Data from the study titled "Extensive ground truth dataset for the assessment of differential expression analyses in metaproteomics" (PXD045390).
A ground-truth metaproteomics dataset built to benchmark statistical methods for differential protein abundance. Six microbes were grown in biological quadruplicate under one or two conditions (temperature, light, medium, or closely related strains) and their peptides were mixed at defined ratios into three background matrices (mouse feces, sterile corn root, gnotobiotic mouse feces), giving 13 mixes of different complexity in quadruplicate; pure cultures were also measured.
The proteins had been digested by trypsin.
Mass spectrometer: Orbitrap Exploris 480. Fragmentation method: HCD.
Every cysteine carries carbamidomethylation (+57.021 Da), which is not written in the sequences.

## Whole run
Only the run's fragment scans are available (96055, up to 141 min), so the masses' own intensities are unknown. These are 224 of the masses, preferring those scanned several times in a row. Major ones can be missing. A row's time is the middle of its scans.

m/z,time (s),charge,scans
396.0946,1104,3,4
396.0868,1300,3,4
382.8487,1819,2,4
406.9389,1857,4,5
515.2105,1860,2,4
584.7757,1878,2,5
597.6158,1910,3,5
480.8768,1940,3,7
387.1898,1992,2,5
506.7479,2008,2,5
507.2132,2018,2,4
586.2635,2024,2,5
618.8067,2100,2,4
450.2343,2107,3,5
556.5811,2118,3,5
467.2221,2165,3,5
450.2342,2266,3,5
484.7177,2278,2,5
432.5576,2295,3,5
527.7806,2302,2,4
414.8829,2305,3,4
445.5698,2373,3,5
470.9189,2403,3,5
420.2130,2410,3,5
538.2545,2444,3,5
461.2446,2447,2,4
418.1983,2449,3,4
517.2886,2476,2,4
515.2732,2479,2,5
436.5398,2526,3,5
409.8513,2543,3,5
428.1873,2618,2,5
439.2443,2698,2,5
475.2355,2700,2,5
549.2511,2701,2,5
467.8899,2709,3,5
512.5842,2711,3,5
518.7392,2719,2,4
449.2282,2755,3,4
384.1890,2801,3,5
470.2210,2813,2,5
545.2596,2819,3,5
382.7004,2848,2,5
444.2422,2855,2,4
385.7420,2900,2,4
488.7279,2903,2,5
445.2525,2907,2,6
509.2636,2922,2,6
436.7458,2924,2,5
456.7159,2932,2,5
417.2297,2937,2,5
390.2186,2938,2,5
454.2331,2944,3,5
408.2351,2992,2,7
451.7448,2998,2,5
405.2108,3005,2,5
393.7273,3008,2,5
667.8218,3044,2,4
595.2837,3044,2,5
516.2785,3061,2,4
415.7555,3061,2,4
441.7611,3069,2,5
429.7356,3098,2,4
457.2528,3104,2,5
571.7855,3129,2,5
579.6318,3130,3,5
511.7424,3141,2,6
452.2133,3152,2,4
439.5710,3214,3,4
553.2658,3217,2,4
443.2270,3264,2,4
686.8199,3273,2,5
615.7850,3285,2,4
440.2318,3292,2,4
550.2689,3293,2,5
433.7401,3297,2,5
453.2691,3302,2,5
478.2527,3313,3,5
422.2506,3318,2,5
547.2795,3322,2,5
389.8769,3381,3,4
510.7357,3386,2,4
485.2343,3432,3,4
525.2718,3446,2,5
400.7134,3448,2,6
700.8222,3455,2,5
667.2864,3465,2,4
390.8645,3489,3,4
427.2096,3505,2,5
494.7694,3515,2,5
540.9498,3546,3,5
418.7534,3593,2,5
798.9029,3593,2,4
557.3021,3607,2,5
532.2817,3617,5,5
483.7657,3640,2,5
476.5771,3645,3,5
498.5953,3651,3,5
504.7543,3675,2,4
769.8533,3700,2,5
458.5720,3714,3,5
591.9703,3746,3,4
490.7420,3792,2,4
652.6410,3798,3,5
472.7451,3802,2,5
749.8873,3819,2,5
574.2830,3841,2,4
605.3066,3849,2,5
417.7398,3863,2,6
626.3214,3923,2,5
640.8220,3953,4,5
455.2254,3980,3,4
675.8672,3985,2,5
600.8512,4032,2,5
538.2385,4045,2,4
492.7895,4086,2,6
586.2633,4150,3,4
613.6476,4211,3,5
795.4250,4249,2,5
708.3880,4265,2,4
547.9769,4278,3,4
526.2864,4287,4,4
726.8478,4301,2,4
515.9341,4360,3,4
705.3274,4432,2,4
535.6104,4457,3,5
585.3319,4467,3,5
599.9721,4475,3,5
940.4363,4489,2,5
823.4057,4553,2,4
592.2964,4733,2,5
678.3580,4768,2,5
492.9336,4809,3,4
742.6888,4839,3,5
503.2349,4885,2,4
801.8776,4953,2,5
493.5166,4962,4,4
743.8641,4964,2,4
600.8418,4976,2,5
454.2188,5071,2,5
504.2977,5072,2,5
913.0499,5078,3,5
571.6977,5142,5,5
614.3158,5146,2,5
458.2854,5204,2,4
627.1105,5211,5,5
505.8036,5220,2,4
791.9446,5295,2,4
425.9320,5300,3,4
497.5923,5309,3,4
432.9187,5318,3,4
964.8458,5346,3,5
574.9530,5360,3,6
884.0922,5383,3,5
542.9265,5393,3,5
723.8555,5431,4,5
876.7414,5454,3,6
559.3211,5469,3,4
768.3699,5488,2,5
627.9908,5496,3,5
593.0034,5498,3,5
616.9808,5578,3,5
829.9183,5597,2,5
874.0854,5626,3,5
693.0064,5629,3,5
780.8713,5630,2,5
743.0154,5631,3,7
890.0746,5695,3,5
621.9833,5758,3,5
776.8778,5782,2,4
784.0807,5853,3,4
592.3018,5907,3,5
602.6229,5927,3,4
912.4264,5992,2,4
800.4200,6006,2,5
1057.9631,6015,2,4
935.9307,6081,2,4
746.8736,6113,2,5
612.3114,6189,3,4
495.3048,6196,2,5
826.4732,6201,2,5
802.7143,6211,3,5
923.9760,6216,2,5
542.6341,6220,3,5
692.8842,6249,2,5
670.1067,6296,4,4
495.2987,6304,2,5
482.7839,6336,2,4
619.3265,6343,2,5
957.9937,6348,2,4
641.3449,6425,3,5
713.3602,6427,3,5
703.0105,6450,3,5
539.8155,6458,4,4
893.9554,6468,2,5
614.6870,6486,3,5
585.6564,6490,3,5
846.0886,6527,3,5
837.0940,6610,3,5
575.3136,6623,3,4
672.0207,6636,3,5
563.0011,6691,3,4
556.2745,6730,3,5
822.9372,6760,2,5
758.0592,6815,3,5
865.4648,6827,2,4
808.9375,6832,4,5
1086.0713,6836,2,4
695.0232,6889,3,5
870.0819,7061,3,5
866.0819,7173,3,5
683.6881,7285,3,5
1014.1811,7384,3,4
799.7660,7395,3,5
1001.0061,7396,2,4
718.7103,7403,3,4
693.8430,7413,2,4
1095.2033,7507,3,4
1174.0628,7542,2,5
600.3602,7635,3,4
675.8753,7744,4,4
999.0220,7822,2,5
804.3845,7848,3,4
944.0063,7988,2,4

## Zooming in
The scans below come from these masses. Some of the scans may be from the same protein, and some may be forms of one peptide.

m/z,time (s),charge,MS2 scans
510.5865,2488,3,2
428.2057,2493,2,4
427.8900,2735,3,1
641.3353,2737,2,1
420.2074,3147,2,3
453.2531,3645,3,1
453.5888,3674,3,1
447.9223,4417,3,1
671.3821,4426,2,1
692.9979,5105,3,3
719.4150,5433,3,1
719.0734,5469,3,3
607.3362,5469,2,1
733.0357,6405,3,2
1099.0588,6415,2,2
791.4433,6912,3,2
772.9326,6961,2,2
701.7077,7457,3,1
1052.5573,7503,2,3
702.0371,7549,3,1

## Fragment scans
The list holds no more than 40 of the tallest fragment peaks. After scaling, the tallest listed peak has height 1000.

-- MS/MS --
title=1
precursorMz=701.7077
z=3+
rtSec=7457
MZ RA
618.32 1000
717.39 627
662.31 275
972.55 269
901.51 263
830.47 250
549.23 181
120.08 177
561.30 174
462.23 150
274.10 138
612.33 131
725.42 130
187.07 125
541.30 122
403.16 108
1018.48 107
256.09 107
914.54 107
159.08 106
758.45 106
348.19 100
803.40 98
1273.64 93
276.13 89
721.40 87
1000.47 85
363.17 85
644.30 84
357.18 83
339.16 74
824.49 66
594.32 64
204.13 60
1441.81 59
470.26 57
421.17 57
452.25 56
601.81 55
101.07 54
Rank 1: DASFQIPTGTIAALVGVNGSGK 99%
Fragment matches: Imm-Q at 101.07; Imm-F at 120.08; a2 at 159.08; b2 at 187.07; y2 at 204.13; b3-H2O at 256.09; b3 at 274.10; internal FQ at 276.13; y4 at 348.19; internal PTGT at 357.18; internal SFQ at 363.17; b4-H2O at 403.16; b4 at 421.17; y5 at 462.23; internal PTGTI at 470.26; internal PTGTIA at 541.30; b5 at 549.23; y6 at 561.30; y7 at 618.32; b6-H2O at 644.30; b6 at 662.31; y8 at 717.39; y16++ at 721.40; y9 at 830.47; y10 at 901.51; y11 at 972.55; b10-H2O at 1000.47; b10 at 1018.48; b13 at 1273.64; y16 at 1441.81

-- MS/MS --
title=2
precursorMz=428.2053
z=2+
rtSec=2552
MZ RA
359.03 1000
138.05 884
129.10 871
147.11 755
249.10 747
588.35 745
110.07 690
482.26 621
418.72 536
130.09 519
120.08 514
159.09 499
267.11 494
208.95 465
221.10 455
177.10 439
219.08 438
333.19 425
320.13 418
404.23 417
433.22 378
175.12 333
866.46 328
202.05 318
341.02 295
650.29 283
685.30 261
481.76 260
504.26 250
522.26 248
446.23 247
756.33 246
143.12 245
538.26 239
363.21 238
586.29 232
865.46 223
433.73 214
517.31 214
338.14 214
Rank 1: VAM[Oxidation]SEFR 90%
Fragment matches: Imm-F at 120.08; a2 at 143.12; y1 at 175.12; y3-H2O at 433.22; y4 at 538.26; y5 at 685.30; y6 at 756.33
Further peaks fit a co-eluting peptide: EHALAWK/2 at m/z 427.73, with y1 at 147.11; b2 at 267.11; y2 at 333.19; y3 at 404.23; y4 at 517.31; b5 at 522.26; y5 at 588.35

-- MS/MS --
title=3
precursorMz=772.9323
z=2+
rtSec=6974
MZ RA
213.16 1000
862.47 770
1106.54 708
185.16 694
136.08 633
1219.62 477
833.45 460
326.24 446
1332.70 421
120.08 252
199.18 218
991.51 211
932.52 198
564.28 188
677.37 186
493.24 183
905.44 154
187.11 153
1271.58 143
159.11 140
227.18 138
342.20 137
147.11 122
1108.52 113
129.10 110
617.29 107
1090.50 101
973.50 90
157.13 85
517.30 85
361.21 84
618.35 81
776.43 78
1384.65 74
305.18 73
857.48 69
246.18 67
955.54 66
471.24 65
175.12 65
Rank 1: VILLDEPFTGVDVK 99%
Fragment matches: Imm-F at 120.08; y1-H2O at 129.10; y1 at 147.11; a2 at 185.16; internal IL-CO at 199.18; b2 at 213.16; internal IL at 227.18; y2 at 246.18; b3 at 326.24; internal LLD at 342.20; y3 at 361.21; internal LLDE at 471.24; y5 at 517.30; internal PFTGVD at 617.29; y6 at 618.35; y8 at 862.47; y9-H2O at 973.50; y9 at 991.51; y10 at 1106.54; y11 at 1219.62; y12 at 1332.70
Further peaks fit a co-eluting peptide: SVVYKEEEGSYLVGVLAGMASK/3 at m/z 772.73, with b2 at 187.11; y3 at 305.18; y5 at 493.24; y6 at 564.28; y7 at 677.37; y8 at 776.43; y9 at 833.45; y10 at 932.52; b10 at 1108.52; b11 at 1271.58

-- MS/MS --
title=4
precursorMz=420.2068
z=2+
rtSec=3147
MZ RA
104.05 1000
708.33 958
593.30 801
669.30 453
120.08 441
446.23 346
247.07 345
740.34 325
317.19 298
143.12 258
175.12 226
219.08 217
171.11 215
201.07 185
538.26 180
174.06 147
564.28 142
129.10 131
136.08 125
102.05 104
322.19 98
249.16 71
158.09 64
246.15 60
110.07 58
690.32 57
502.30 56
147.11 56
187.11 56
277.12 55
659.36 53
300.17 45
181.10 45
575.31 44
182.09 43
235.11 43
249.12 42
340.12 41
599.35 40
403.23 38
Relative to scan 2, this peptide measures about 16.00 Da lighter. The peaks in common include scan 2's y1 and y4. Moved by the same mass: scan 2's y5 to 669.30, y6 to 740.34.
Rank 1: VAMSEFR 99%
Fragment matches: Imm-E at 102.05; Imm-M at 104.05; Imm-F at 120.08; a2 at 143.12; y1-NH3 at 158.09; b2 at 171.11; y1 at 175.12; internal MS-H2O at 201.07; internal MS at 219.08; internal EF-CO at 249.12; internal EF at 277.12; y2 at 322.19; y4 at 538.26; y5 at 669.30; y6 at 740.34
Further peaks fit a co-eluting peptide: MDFEAAR/2 at m/z 420.19, with y2 at 246.15; b2 at 247.07; y3 at 317.19; y4 at 446.23; y5 at 593.30; y6 at 708.33

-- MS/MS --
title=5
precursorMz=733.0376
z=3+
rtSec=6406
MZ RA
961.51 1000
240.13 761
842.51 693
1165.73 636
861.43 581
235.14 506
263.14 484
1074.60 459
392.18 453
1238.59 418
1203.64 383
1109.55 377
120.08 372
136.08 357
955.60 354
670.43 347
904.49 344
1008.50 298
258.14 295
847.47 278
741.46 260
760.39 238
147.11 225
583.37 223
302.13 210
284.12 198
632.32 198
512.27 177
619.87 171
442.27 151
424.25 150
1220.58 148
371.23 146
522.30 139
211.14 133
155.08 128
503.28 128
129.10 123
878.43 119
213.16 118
Rank 1: GTVLAYGPTVETFTQENLEK 99%
Fragment matches: Imm-F at 120.08; y1-H2O at 129.10; Imm-Y at 136.08; y1 at 147.11; b3-H2O at 240.13; b3 at 258.14; b4 at 371.23; b5-H2O at 424.25; b5 at 442.27; y4 at 503.28; y5 at 632.32; y6 at 760.39; y7 at 861.43; y15++ at 878.43; y8 at 1008.50; y9 at 1109.55; y10-H2O at 1220.58; y10 at 1238.59
Further peaks fit a co-eluting peptide: VYELGGPEVLSFR/2 at m/z 733.39, with b2 at 263.14; b3 at 392.18; y4 at 522.30; y7 at 847.47; y8 at 904.49; y9 at 961.51; y10 at 1074.60; y11 at 1203.64

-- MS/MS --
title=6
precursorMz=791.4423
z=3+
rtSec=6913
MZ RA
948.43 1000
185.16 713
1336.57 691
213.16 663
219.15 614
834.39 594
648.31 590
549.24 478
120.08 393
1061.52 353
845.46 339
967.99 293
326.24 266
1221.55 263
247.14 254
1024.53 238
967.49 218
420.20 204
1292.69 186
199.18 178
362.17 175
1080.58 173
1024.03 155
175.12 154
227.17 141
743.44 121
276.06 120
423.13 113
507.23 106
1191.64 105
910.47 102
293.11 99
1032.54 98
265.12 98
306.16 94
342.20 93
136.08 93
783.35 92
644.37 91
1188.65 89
Relative to scan 3, the neutral mass is about 827.46 Da heavier. The peaks in common include scan 3's b2 and b3. Shifted by that mass: scan 3's y3 to 1188.65 (y10 here).
Rank 1: VILLDEPFTGVDVKTEDQIIK 90%
Fragment matches: Imm-F at 120.08; a2 at 185.16; b2 at 213.16; b3 at 326.24; internal LLD at 342.20; y15++ at 845.46; y17++ at 967.49; y17++ 13C at 967.99; y18++ at 1024.03; y18++ 13C at 1024.53; y19++ at 1080.58; y10 at 1188.65
Further peaks fit a co-eluting peptide: VFDCLNWVENMR/2 at m/z 791.86, with y1 at 175.12; b2 at 247.14; y2 at 306.16; b3 at 362.17; y3 at 420.20; y4 at 549.24; y5 at 648.31; y6 at 834.39; y7 at 948.43; y8 at 1061.52; y9 at 1221.55; y10 at 1336.57

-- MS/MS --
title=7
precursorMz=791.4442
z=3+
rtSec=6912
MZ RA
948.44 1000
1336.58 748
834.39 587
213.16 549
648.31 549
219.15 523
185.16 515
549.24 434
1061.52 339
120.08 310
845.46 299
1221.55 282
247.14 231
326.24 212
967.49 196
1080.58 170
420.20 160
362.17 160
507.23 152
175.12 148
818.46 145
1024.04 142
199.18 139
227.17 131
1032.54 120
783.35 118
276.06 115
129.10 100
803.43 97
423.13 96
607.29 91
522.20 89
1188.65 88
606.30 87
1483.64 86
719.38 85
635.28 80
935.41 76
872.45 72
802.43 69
The same precursor as scan 6 and at about the same time. Shared peaks include that scan's b2, b3, y10, y15++, y17++, y18++ and y19++.
Rank 1: VILLDEPFTGVDVKTEDQIIK 90%
Fragment matches: Imm-F at 120.08; y1-H2O at 129.10; a2 at 185.16; b2 at 213.16; b3 at 326.24; y15++ at 845.46; y17++ at 967.49; y18++ at 1024.04; y19++ at 1080.58; y10 at 1188.65
Further peaks fit a co-eluting peptide: VFDCLNWVENMR/2 at m/z 791.86, with y1 at 175.12; b2 at 247.14; b3 at 362.17; y3 at 420.20; y4 at 549.24; b5 at 635.28; y5 at 648.31; y6 at 834.39; b7 at 935.41; y7 at 948.44; y8 at 1061.52; y9 at 1221.55; y10 at 1336.58; y11 at 1483.64

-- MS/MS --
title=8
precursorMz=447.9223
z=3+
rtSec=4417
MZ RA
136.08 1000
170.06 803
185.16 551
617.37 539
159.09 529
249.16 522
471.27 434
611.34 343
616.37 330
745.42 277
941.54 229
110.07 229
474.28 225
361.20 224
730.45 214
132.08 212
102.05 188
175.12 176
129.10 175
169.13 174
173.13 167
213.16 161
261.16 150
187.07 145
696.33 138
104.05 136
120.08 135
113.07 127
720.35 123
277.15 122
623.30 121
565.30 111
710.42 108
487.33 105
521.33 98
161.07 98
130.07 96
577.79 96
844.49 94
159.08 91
Rank 1: VLGMPVEEALRK 99%
Fragment matches: Imm-E at 102.05; Imm-M at 104.05; y1-H2O at 129.10; a2 at 185.16; b2 at 213.16; y8++ at 471.27; y4 at 487.33; y10++ at 565.30; y5 at 616.37; y6 at 745.42; y7 at 844.49; y8 at 941.54

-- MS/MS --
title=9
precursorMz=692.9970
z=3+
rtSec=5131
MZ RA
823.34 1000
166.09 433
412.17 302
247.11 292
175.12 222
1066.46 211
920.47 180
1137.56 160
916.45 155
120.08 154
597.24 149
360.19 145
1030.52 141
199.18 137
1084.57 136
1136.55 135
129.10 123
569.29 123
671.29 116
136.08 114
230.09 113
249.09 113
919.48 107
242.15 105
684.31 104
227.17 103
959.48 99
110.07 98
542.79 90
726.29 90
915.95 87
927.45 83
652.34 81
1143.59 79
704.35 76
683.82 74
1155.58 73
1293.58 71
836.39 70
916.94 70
Rank 1: VM[Oxidation]LVSTHNLGSVPEFCDR 99%
Fragment matches: Imm-H at 110.07; Imm-F at 120.08; y1 at 175.12; b2 at 247.11; b3 at 360.19; y6++ at 412.17; b11-H2O++ at 569.29; y4 at 597.24; y5 at 726.29; y6 at 823.34; y16++ at 915.95; y16++ 13C at 916.45; y9 at 1066.46; b11-H2O at 1137.56; b11 at 1155.58; y11 at 1293.58

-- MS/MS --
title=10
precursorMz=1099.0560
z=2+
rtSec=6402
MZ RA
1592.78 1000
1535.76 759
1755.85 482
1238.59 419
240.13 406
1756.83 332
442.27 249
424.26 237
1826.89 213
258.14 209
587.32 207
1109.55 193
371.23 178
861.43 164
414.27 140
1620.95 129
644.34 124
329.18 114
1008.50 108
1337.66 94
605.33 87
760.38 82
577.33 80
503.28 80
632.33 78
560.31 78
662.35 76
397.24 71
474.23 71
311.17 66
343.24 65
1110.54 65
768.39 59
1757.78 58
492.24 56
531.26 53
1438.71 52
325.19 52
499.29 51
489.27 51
Same neutral mass as scan 5, at another charge and at about the same time. Shared peaks include scan 5's b5, y4, y5, y6, y7, y8, y9 and y10.
Rank 1: GTVLAYGPTVETFTQENLEK 99%
Fragment matches: b3-H2O at 240.13; b3 at 258.14; b4 at 371.23; a5 at 414.27; b5-H2O at 424.26; b5 at 442.27; y4 at 503.28; a6 at 577.33; b6-H2O at 587.32; b6 at 605.33; y5 at 632.33; b7-H2O at 644.34; b7 at 662.35; y6 at 760.38; y13++ at 768.39; y7 at 861.43; y8 at 1008.50; y9 at 1109.55; y10 at 1238.59; y11 at 1337.66; y12 at 1438.71; y13 at 1535.76; y14 at 1592.78; y15 at 1755.85; y16 at 1826.89

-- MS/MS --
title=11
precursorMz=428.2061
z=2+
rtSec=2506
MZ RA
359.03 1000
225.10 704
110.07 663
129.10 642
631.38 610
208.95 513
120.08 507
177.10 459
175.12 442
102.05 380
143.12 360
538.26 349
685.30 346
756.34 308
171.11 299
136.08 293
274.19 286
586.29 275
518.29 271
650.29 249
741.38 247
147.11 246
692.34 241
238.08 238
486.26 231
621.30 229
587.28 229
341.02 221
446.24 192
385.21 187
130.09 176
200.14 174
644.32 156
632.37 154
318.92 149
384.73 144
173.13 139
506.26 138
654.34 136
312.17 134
Same precursor as scan 2. Recurring here: that scan's y1, y4, y5 and y6.
Rank 1: VAM[Oxidation]SEFR 99%
Fragment matches: Imm-E at 102.05; Imm-F at 120.08; a2 at 143.12; b2 at 171.11; y1 at 175.12; y4 at 538.26; y5-CH4SO at 621.30; y5 at 685.30; y6-CH4SO at 692.34; y6 at 756.34

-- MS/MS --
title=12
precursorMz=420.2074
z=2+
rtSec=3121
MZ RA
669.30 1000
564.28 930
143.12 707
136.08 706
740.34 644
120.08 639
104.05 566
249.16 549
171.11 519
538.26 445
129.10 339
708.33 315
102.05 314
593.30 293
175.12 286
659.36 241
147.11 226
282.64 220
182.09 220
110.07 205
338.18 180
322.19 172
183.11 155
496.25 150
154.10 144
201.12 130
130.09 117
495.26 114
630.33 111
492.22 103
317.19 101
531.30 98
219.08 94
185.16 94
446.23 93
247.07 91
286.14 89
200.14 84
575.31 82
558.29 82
The same precursor as scan 4 and at about the same time. Recurring here: that scan's b2, y1, y2, y4, y5 and y6.
Rank 1: VAMSEFR 98%
Fragment matches: Imm-E at 102.05; Imm-M at 104.05; Imm-F at 120.08; a2 at 143.12; b2 at 171.11; y1 at 175.12; internal MS at 219.08; y2 at 322.19; y4 at 538.26; y5 at 669.30; y6 at 740.34
Further peaks fit a co-eluting peptide: MDFEAAR/2 at m/z 420.19, with b2 at 247.07; y3 at 317.19; y4 at 446.23; y5 at 593.30; y6 at 708.33

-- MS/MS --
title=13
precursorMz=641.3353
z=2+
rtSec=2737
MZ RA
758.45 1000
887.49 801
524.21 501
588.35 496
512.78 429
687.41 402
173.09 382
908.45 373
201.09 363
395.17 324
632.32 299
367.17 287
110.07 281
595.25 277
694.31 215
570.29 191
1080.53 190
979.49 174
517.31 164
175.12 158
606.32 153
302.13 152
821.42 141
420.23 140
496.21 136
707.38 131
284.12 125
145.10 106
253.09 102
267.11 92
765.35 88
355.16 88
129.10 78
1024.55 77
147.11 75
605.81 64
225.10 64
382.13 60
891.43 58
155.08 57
Rank 1: AADHEAVASALAR 90%
Fragment matches: Imm-H at 110.07; y1 at 175.12; internal DH-CO at 225.10; internal DH at 253.09; internal HE at 267.11; a4 at 367.17; internal DHE at 382.13; b4 at 395.17; a5 at 496.21; y10++ at 512.78; y5 at 517.31; b5 at 524.21; y11++ at 570.29; y6 at 588.35; b6 at 595.25; y12++ at 605.81; precursor-H2O++ at 632.32; y7 at 687.41; b7 at 694.31; y8 at 758.45; b8 at 765.35; y9 at 887.49; y10 at 1024.55
Further peaks fit a co-eluting peptide: AETASNTSVCLK/2 at m/z 640.81, with y1 at 147.11; b2 at 201.09; b3 at 302.13; y3 at 420.23; y5 at 606.32; y6 at 707.38; y7 at 821.42; y8 at 908.45; y9 at 979.49; y10 at 1080.53

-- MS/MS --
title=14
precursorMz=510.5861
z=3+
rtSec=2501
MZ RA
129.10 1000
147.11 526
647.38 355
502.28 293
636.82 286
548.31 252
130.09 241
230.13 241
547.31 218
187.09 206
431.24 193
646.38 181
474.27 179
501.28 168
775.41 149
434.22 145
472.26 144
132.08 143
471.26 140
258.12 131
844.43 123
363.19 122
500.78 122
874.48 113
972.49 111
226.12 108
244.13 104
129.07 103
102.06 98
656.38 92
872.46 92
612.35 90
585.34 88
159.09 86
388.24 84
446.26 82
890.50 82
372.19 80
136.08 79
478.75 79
Rank 1: unknown

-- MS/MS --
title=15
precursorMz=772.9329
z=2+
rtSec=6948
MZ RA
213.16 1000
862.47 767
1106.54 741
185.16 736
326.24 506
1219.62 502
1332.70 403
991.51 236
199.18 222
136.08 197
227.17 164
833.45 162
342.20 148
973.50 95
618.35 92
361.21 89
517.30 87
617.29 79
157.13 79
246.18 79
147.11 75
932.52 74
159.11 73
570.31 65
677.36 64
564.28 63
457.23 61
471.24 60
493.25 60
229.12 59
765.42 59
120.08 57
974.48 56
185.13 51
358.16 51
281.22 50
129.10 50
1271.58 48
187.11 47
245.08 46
The same precursor as scan 3 and at about the same time. Recurring here: that scan's y3, y5, y6, y8, y9, y10, y11 and y12.
Rank 1: VILLDEPFTGVDVK 99%
Fragment matches: Imm-F at 120.08; y1-H2O at 129.10; y1 at 147.11; a2 at 185.16; internal IL-CO at 199.18; b2 at 213.16; internal IL at 227.17; internal LD at 229.12; internal DE at 245.08; y2 at 246.18; b3 at 326.24; internal LLD at 342.20; internal LDE at 358.16; y3 at 361.21; internal LLDE at 471.24; y5 at 517.30; internal PFTGVD at 617.29; y6 at 618.35; y7 at 765.42; y8 at 862.47; y9-H2O at 973.50; y9-NH3 at 974.48; y9 at 991.51; y10 at 1106.54; y11 at 1219.62; y12 at 1332.70
Further peaks fit a co-eluting peptide: SVVYKEEEGSYLVGVLAGMASK/3 at m/z 772.73, with b2 at 187.11; y5 at 493.25; y6 at 564.28; y7 at 677.36; y9 at 833.45; y10 at 932.52; b11 at 1271.58

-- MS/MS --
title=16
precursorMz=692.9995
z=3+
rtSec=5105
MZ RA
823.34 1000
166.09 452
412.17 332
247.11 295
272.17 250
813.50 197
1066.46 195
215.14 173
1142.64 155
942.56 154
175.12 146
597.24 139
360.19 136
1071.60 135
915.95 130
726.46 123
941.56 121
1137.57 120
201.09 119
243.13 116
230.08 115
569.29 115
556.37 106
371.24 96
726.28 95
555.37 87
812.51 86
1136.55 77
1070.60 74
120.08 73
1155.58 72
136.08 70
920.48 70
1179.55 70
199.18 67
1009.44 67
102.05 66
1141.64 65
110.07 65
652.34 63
The same precursor as scan 9 and at about the same time. Recurring here: scan 9's b11, y1, y4, y5, y6, y6++, y9 and y16++.
Rank 1: VM[Oxidation]LVSTHNLGSVPEFCDR 99%
Fragment matches: Imm-E at 102.05; Imm-H at 110.07; Imm-F at 120.08; y1 at 175.12; b2 at 247.11; b3 at 360.19; y6++ at 412.17; b11-H2O++ at 569.29; y4 at 597.24; y5 at 726.28; y6 at 823.34; y16++ at 915.95; y8 at 1009.44; y9 at 1066.46; b11-H2O at 1137.57; b11 at 1155.58; y10 at 1179.55

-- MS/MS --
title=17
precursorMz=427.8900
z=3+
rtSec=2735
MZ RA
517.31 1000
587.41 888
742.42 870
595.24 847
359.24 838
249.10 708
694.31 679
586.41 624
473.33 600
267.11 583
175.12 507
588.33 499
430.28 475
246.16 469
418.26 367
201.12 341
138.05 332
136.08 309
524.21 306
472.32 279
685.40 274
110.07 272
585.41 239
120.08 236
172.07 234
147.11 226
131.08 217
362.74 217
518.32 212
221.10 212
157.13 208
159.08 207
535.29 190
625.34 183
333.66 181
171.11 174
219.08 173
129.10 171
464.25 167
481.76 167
The same neutral mass as scan 13, at another charge and at about the same time. Recurring here: that scan's b5, b6, b7, y1 and y5.
Rank 1: AADHEAVASALAR 99%
Fragment matches: Imm-H at 110.07; y1 at 175.12; y2 at 246.16; y3 at 359.24; y4 at 430.28; y5 at 517.31; b5 at 524.21; b6 at 595.24; b7 at 694.31

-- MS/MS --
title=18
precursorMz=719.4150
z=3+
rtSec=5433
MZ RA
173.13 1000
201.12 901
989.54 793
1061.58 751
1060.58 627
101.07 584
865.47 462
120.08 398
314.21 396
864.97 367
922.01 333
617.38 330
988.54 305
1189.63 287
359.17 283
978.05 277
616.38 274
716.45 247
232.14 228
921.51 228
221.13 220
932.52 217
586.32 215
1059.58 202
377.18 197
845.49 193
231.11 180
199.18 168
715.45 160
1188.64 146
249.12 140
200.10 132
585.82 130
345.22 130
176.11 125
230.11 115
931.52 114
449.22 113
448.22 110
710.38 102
Rank 1: TVLLGNLVRPASSDAGSGITVK as its M+1 isotope 60%; alternatively something else 40%
Fragment matches: a2 at 173.13; b2 at 201.12; b3 at 314.21; y18++ at 864.97; y18++ 13C at 865.47; y19++ at 921.51; y19++ 13C at 922.01; y20++ at 978.05

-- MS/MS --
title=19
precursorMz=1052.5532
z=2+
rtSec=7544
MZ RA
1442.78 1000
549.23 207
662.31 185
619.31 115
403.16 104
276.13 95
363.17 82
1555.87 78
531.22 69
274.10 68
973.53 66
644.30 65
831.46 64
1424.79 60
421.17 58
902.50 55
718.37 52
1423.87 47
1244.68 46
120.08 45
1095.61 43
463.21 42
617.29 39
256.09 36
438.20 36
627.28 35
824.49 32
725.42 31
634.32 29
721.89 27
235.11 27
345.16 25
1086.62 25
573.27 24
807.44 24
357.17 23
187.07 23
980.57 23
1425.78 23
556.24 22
Relative to scan 1, the neutral mass is about 0.99 Da heavier. The peaks in common include scan 1's b2, b3, b4, b5 and b6. Shifted by that mass: scan 1's y5 to 463.21, y7 to 619.31, y8 to 718.37, y9 to 831.46, y10 to 902.50.
Rank 1: DASFQIPTGTIAALVGVN[Deamidated]GSGK 90%
Fragment matches: Imm-F at 120.08; b2 at 187.07; internal SF at 235.11; b3-H2O at 256.09; b3 at 274.10; internal FQ at 276.13; internal SFQ-H2O at 345.16; internal PTGT at 357.17; internal SFQ at 363.17; b4-H2O at 403.16; b4 at 421.17; y5 at 463.21; b5-H2O at 531.22; b5 at 549.23; y7 at 619.31; a6 at 634.32; b6-H2O at 644.30; b6 at 662.31; y8 at 718.37; y16++ at 721.89; y9 at 831.46; y10 at 902.50; y11 at 973.53; y12 at 1086.62; y14 at 1244.68; y16 at 1442.78; y17 at 1555.87

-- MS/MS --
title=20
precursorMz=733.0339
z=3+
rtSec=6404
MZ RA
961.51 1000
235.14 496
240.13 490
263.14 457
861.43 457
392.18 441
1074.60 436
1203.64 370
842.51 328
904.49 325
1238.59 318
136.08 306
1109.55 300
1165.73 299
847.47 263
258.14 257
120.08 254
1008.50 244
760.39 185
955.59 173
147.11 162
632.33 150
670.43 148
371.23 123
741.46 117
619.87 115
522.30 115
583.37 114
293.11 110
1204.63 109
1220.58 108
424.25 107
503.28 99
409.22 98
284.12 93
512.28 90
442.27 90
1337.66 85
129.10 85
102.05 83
The same precursor as scan 5 and at about the same time. Shared peaks include scan 5's y1, y4, y5, y6, y7, y8, y9 and y10.
Rank 1: GTVLAYGPTVETFTQENLEK 90%
Fragment matches: Imm-E at 102.05; Imm-F at 120.08; y1-H2O at 129.10; Imm-Y at 136.08; y1 at 147.11; b3-H2O at 240.13; b3 at 258.14; b4 at 371.23; b5-H2O at 424.25; b5 at 442.27; y4 at 503.28; y5 at 632.33; y6 at 760.39; y7 at 861.43; y8 at 1008.50; y9 at 1109.55; y10-H2O at 1220.58; y10 at 1238.59; y11 at 1337.66
Further peaks fit a co-eluting peptide: VYELGGPEVLSFR/2 at m/z 733.39, with b2 at 263.14; b3 at 392.18; y3 at 409.22; y4 at 522.30; y7 at 847.47; y8 at 904.49; y9 at 961.51; y10 at 1074.60; y11 at 1203.64

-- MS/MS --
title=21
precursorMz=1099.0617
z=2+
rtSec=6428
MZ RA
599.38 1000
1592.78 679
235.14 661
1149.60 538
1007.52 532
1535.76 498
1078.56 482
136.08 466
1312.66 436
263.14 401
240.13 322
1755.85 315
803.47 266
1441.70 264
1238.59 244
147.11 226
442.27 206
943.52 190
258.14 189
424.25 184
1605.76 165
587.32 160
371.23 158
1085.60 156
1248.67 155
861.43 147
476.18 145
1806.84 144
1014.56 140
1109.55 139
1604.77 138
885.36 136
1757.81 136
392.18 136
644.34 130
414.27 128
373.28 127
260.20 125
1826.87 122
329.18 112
The same precursor as scan 10 and at about the same time. The peaks in common include scan 10's b5, y7, y9, y10, y13, y14, y15 and y16.
Rank 1: GTVLAYGPTVETFTQENLEK 90%
Fragment matches: Imm-Y at 136.08; y1 at 147.11; b3-H2O at 240.13; b3 at 258.14; b4 at 371.23; a5 at 414.27; b5-H2O at 424.25; b5 at 442.27; b6-H2O at 587.32; b7-H2O at 644.34; y7 at 861.43; y9 at 1109.55; y10 at 1238.59; y13 at 1535.76; y14 at 1592.78; y15 at 1755.85; y16 at 1826.87
Further peaks fit a co-eluting peptide: YVEGGSYEYAAGM[Oxidation]GFPELIK/2 at m/z 1099.00, with y2 at 260.20; b2 at 263.14; y3 at 373.28; b3 at 392.18; y5 at 599.38; y7 at 803.47; b8 at 885.36; y9 at 1007.52; y10 at 1078.56; y11 at 1149.60; y12 at 1312.66; y13 at 1441.70; y14 at 1604.77

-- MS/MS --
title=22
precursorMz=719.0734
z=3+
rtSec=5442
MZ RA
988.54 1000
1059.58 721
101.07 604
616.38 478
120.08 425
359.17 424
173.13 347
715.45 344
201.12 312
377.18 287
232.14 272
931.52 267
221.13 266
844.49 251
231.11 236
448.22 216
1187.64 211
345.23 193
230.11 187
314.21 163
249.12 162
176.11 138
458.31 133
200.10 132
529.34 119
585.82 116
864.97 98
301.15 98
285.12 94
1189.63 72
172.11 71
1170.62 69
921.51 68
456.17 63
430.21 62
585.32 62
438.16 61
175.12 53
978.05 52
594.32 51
Rank 1: TVLLGNLVRPASSDAGSGITVK 60%; alternatively something else 40%
Fragment matches: a2 at 173.13; b2 at 201.12; b3 at 314.21; y18++ at 864.97; y19++ at 921.51; y20++ at 978.05; y13 at 1189.63

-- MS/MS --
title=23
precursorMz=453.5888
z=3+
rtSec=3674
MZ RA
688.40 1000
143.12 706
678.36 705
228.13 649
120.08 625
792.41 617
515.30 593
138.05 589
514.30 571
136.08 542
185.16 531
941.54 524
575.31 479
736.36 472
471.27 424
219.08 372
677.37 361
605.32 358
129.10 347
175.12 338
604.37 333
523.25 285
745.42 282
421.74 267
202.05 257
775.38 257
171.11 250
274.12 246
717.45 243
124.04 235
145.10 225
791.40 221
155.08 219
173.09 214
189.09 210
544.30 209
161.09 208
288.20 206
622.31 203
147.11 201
Rank 1: VLGM[Oxidation]PVEEALRK as its M+1 isotope 60%; alternatively something else 40%
Fragment matches: y1-H2O at 129.10; y1 at 147.11; a2 at 185.16; y8++ at 471.27; y6 at 745.42; y8 at 941.54

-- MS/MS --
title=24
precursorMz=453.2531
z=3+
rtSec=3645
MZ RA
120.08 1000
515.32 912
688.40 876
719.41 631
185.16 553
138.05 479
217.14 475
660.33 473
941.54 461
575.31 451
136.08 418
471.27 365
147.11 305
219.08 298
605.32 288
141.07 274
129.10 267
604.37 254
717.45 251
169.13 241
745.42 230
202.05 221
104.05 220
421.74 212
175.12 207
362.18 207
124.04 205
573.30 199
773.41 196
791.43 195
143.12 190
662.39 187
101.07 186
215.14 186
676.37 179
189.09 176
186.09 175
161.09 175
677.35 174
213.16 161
Relative to scan 8, this peptide measures about 15.99 Da heavier. Shared peaks include that scan's b2, y6, y8 and y8++. Moved by the same mass, divided by the ion's charge: that scan's y10++ to 573.30.
Rank 1: VLGM[Oxidation]PVEEALRK 90%
Fragment matches: Imm-M at 104.05; y1-H2O at 129.10; y1 at 147.11; a2 at 185.16; b2 at 213.16; y8++ at 471.27; y10++ at 573.30; y6 at 745.42; y8 at 941.54
Further peaks fit a co-eluting peptide: GGAGFPTGLK/2 at m/z 452.75, with b3 at 186.09; y5 at 515.32; y6 at 662.39; y7 at 719.41

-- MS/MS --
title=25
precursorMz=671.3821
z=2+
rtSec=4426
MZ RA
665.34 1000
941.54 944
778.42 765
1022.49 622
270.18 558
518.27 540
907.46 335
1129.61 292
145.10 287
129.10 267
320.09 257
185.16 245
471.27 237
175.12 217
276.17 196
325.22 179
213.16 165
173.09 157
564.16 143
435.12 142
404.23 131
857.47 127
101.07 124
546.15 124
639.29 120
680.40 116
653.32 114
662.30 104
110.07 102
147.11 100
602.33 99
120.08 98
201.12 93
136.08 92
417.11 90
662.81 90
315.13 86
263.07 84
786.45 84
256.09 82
The same neutral mass as scan 8, at another charge and at about the same time. Shared peaks include scan 8's b2, y8 and y8++.
Rank 1: VLGMPVEEALRK 90%
Fragment matches: y1-H2O at 129.10; y1 at 147.11; a2 at 185.16; b2 at 213.16; b3 at 270.18; y8++ at 471.27; y8 at 941.54; y10 at 1129.61
Further peaks fit a co-eluting peptide: DGM[Oxidation]DELFNQTR/2 at m/z 671.29, with y1 at 175.12; y2 at 276.17; b3 at 320.09; y3 at 404.23; b4 at 435.12; y4 at 518.27; b5 at 564.16; y5 at 665.34; y6 at 778.42; y7 at 907.46; y8 at 1022.49

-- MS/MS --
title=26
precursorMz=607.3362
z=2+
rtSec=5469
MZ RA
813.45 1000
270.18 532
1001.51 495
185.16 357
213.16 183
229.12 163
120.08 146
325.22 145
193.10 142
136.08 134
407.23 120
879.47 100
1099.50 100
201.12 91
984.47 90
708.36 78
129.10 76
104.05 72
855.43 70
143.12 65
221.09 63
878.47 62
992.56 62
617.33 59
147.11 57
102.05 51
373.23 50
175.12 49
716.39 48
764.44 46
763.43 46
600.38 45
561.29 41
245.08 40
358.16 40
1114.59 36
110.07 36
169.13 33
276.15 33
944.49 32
Relative to scan 8, the neutral mass is about 128.09 Da lighter. Shared peaks include that scan's b2. Shifted by that mass, divided by the ion's charge: scan 8's y6 to 617.33 (y5 here), y7 to 716.39 (y6 here), y8 to 813.45 (y7 here), y8++ to 407.23 (y7++ here).
Rank 1: VLGMPVEEALR 99%
Fragment matches: Imm-E at 102.05; Imm-M at 104.05; y1 at 175.12; a2 at 185.16; b2 at 213.16; b3 at 270.18; y7++ at 407.23; y5 at 617.33; y6 at 716.39; y7 at 813.45; b8 at 855.43; y8 at 944.49; y9 at 1001.51; y10 at 1114.59
Further peaks fit a co-eluting peptide: IDEFFDAVEK/2 at m/z 606.79, with y1 at 147.11; b2 at 229.12; y2 at 276.15; b3 at 358.16; y5 at 561.29; y6 at 708.36; y8 at 984.47; y9 at 1099.50

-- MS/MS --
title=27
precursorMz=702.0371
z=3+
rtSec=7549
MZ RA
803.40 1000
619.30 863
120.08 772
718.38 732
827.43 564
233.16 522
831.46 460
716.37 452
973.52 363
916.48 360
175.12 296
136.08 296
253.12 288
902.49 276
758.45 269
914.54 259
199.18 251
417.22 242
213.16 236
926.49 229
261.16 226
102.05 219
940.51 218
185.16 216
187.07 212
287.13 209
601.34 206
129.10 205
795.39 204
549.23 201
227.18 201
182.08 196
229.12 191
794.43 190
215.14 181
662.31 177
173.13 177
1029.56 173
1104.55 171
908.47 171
Same neutral mass as scan 19, in a different charge state and at about the same time. Recurring here: scan 19's b2, b5, b6, y7, y8, y9, y10 and y11.
Rank 1: DASFQIPTGTIAALVGVN[Deamidated]GSGK 80%; alternatively something else 20%
Fragment matches: Imm-F at 120.08; y1-H2O at 129.10; b2 at 187.07; b5 at 549.23; y7 at 619.30; b6 at 662.31; y8 at 718.38; y9 at 831.46; y10 at 902.49; y11 at 973.52

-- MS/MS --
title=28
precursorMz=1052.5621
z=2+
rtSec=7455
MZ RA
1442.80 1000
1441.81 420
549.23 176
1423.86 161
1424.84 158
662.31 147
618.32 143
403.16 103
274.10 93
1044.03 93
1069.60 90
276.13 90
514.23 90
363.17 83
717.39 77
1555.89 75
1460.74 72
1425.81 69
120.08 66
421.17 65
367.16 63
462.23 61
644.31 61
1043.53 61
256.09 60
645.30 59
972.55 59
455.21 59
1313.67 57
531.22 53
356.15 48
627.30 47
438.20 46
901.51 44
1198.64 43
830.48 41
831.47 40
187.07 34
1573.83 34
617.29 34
Rank 1: DASFQIPTGTIAALVGVNGSGK as its M+1 isotope 99%
Fragment matches: Imm-F at 120.08; b2 at 187.07; b3-H2O at 256.09; b3 at 274.10; internal FQ at 276.13; internal SFQ at 363.17; b4-H2O at 403.16; b4 at 421.17; y5 at 462.23; b5-H2O at 531.22; b5 at 549.23; y7 at 618.32; b6-H2O at 644.31; b6 at 662.31; y8 at 717.39; y9 at 830.48; y10 at 901.51; y11 at 972.55; precursor-NH3++ at 1043.53; precursor-NH3++ 13C at 1044.03; y16 at 1441.81; y16 13C at 1442.80

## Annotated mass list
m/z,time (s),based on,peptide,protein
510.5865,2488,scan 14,unassigned,-
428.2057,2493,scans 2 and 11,VAM[Oxidation]SEFR,sitB
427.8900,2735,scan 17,AADHEAVASALAR,sitB
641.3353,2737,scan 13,AADHEAVASALAR,sitB
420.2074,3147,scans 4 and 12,VAMSEFR,sitB
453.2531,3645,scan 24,VLGM[Oxidation]PVEEALRK,sitB
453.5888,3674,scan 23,VLGM[Oxidation]PVEEALRK as its M+1 isotope (uncertain),"sitB, if the peptide is right"
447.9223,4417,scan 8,VLGMPVEEALRK,sitB
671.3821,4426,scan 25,VLGMPVEEALRK,sitB
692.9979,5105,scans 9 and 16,VM[Oxidation]LVSTHNLGSVPEFCDR,sitB
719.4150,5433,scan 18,TVLLGNLVRPASSDAGSGITVK as its M+1 isotope (uncertain),"sitB, if the peptide is right"
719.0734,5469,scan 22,TVLLGNLVRPASSDAGSGITVK (uncertain),"sitB, if the peptide is right"
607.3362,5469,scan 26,VLGMPVEEALR,sitB
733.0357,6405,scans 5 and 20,GTVLAYGPTVETFTQENLEK,sitB
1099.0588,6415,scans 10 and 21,GTVLAYGPTVETFTQENLEK,sitB
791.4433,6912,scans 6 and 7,VILLDEPFTGVDVKTEDQIIK,sitB
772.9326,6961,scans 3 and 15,VILLDEPFTGVDVK,sitB
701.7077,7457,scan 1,DASFQIPTGTIAALVGVNGSGK,sitB
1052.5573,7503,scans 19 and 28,DASFQIPTGTIAALVGVNGSGK as its M+1 isotope,sitB
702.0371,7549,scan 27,DASFQIPTGTIAALVGVN[Deamidated]GSGK (uncertain),"sitB, if the peptide is right"

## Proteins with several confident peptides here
- Scans 1, 2, 3, 4, 5, 6, 7, 8, 9, 10, 11, 12, 13, 15, 16, 17, 19, 20, 21, 24, 25, 26 and 28: 9 peptides of Fur regulated salmonella iron ABC transporter (sitB, Q1MCF6, Rhizobium johnstonii). These scans cover residues 38-59, 79-90, 130-149, 176-196, 207-224 and 230-249 of its 301 residues. Scans 18, 22, 23 and 27 may belong here too.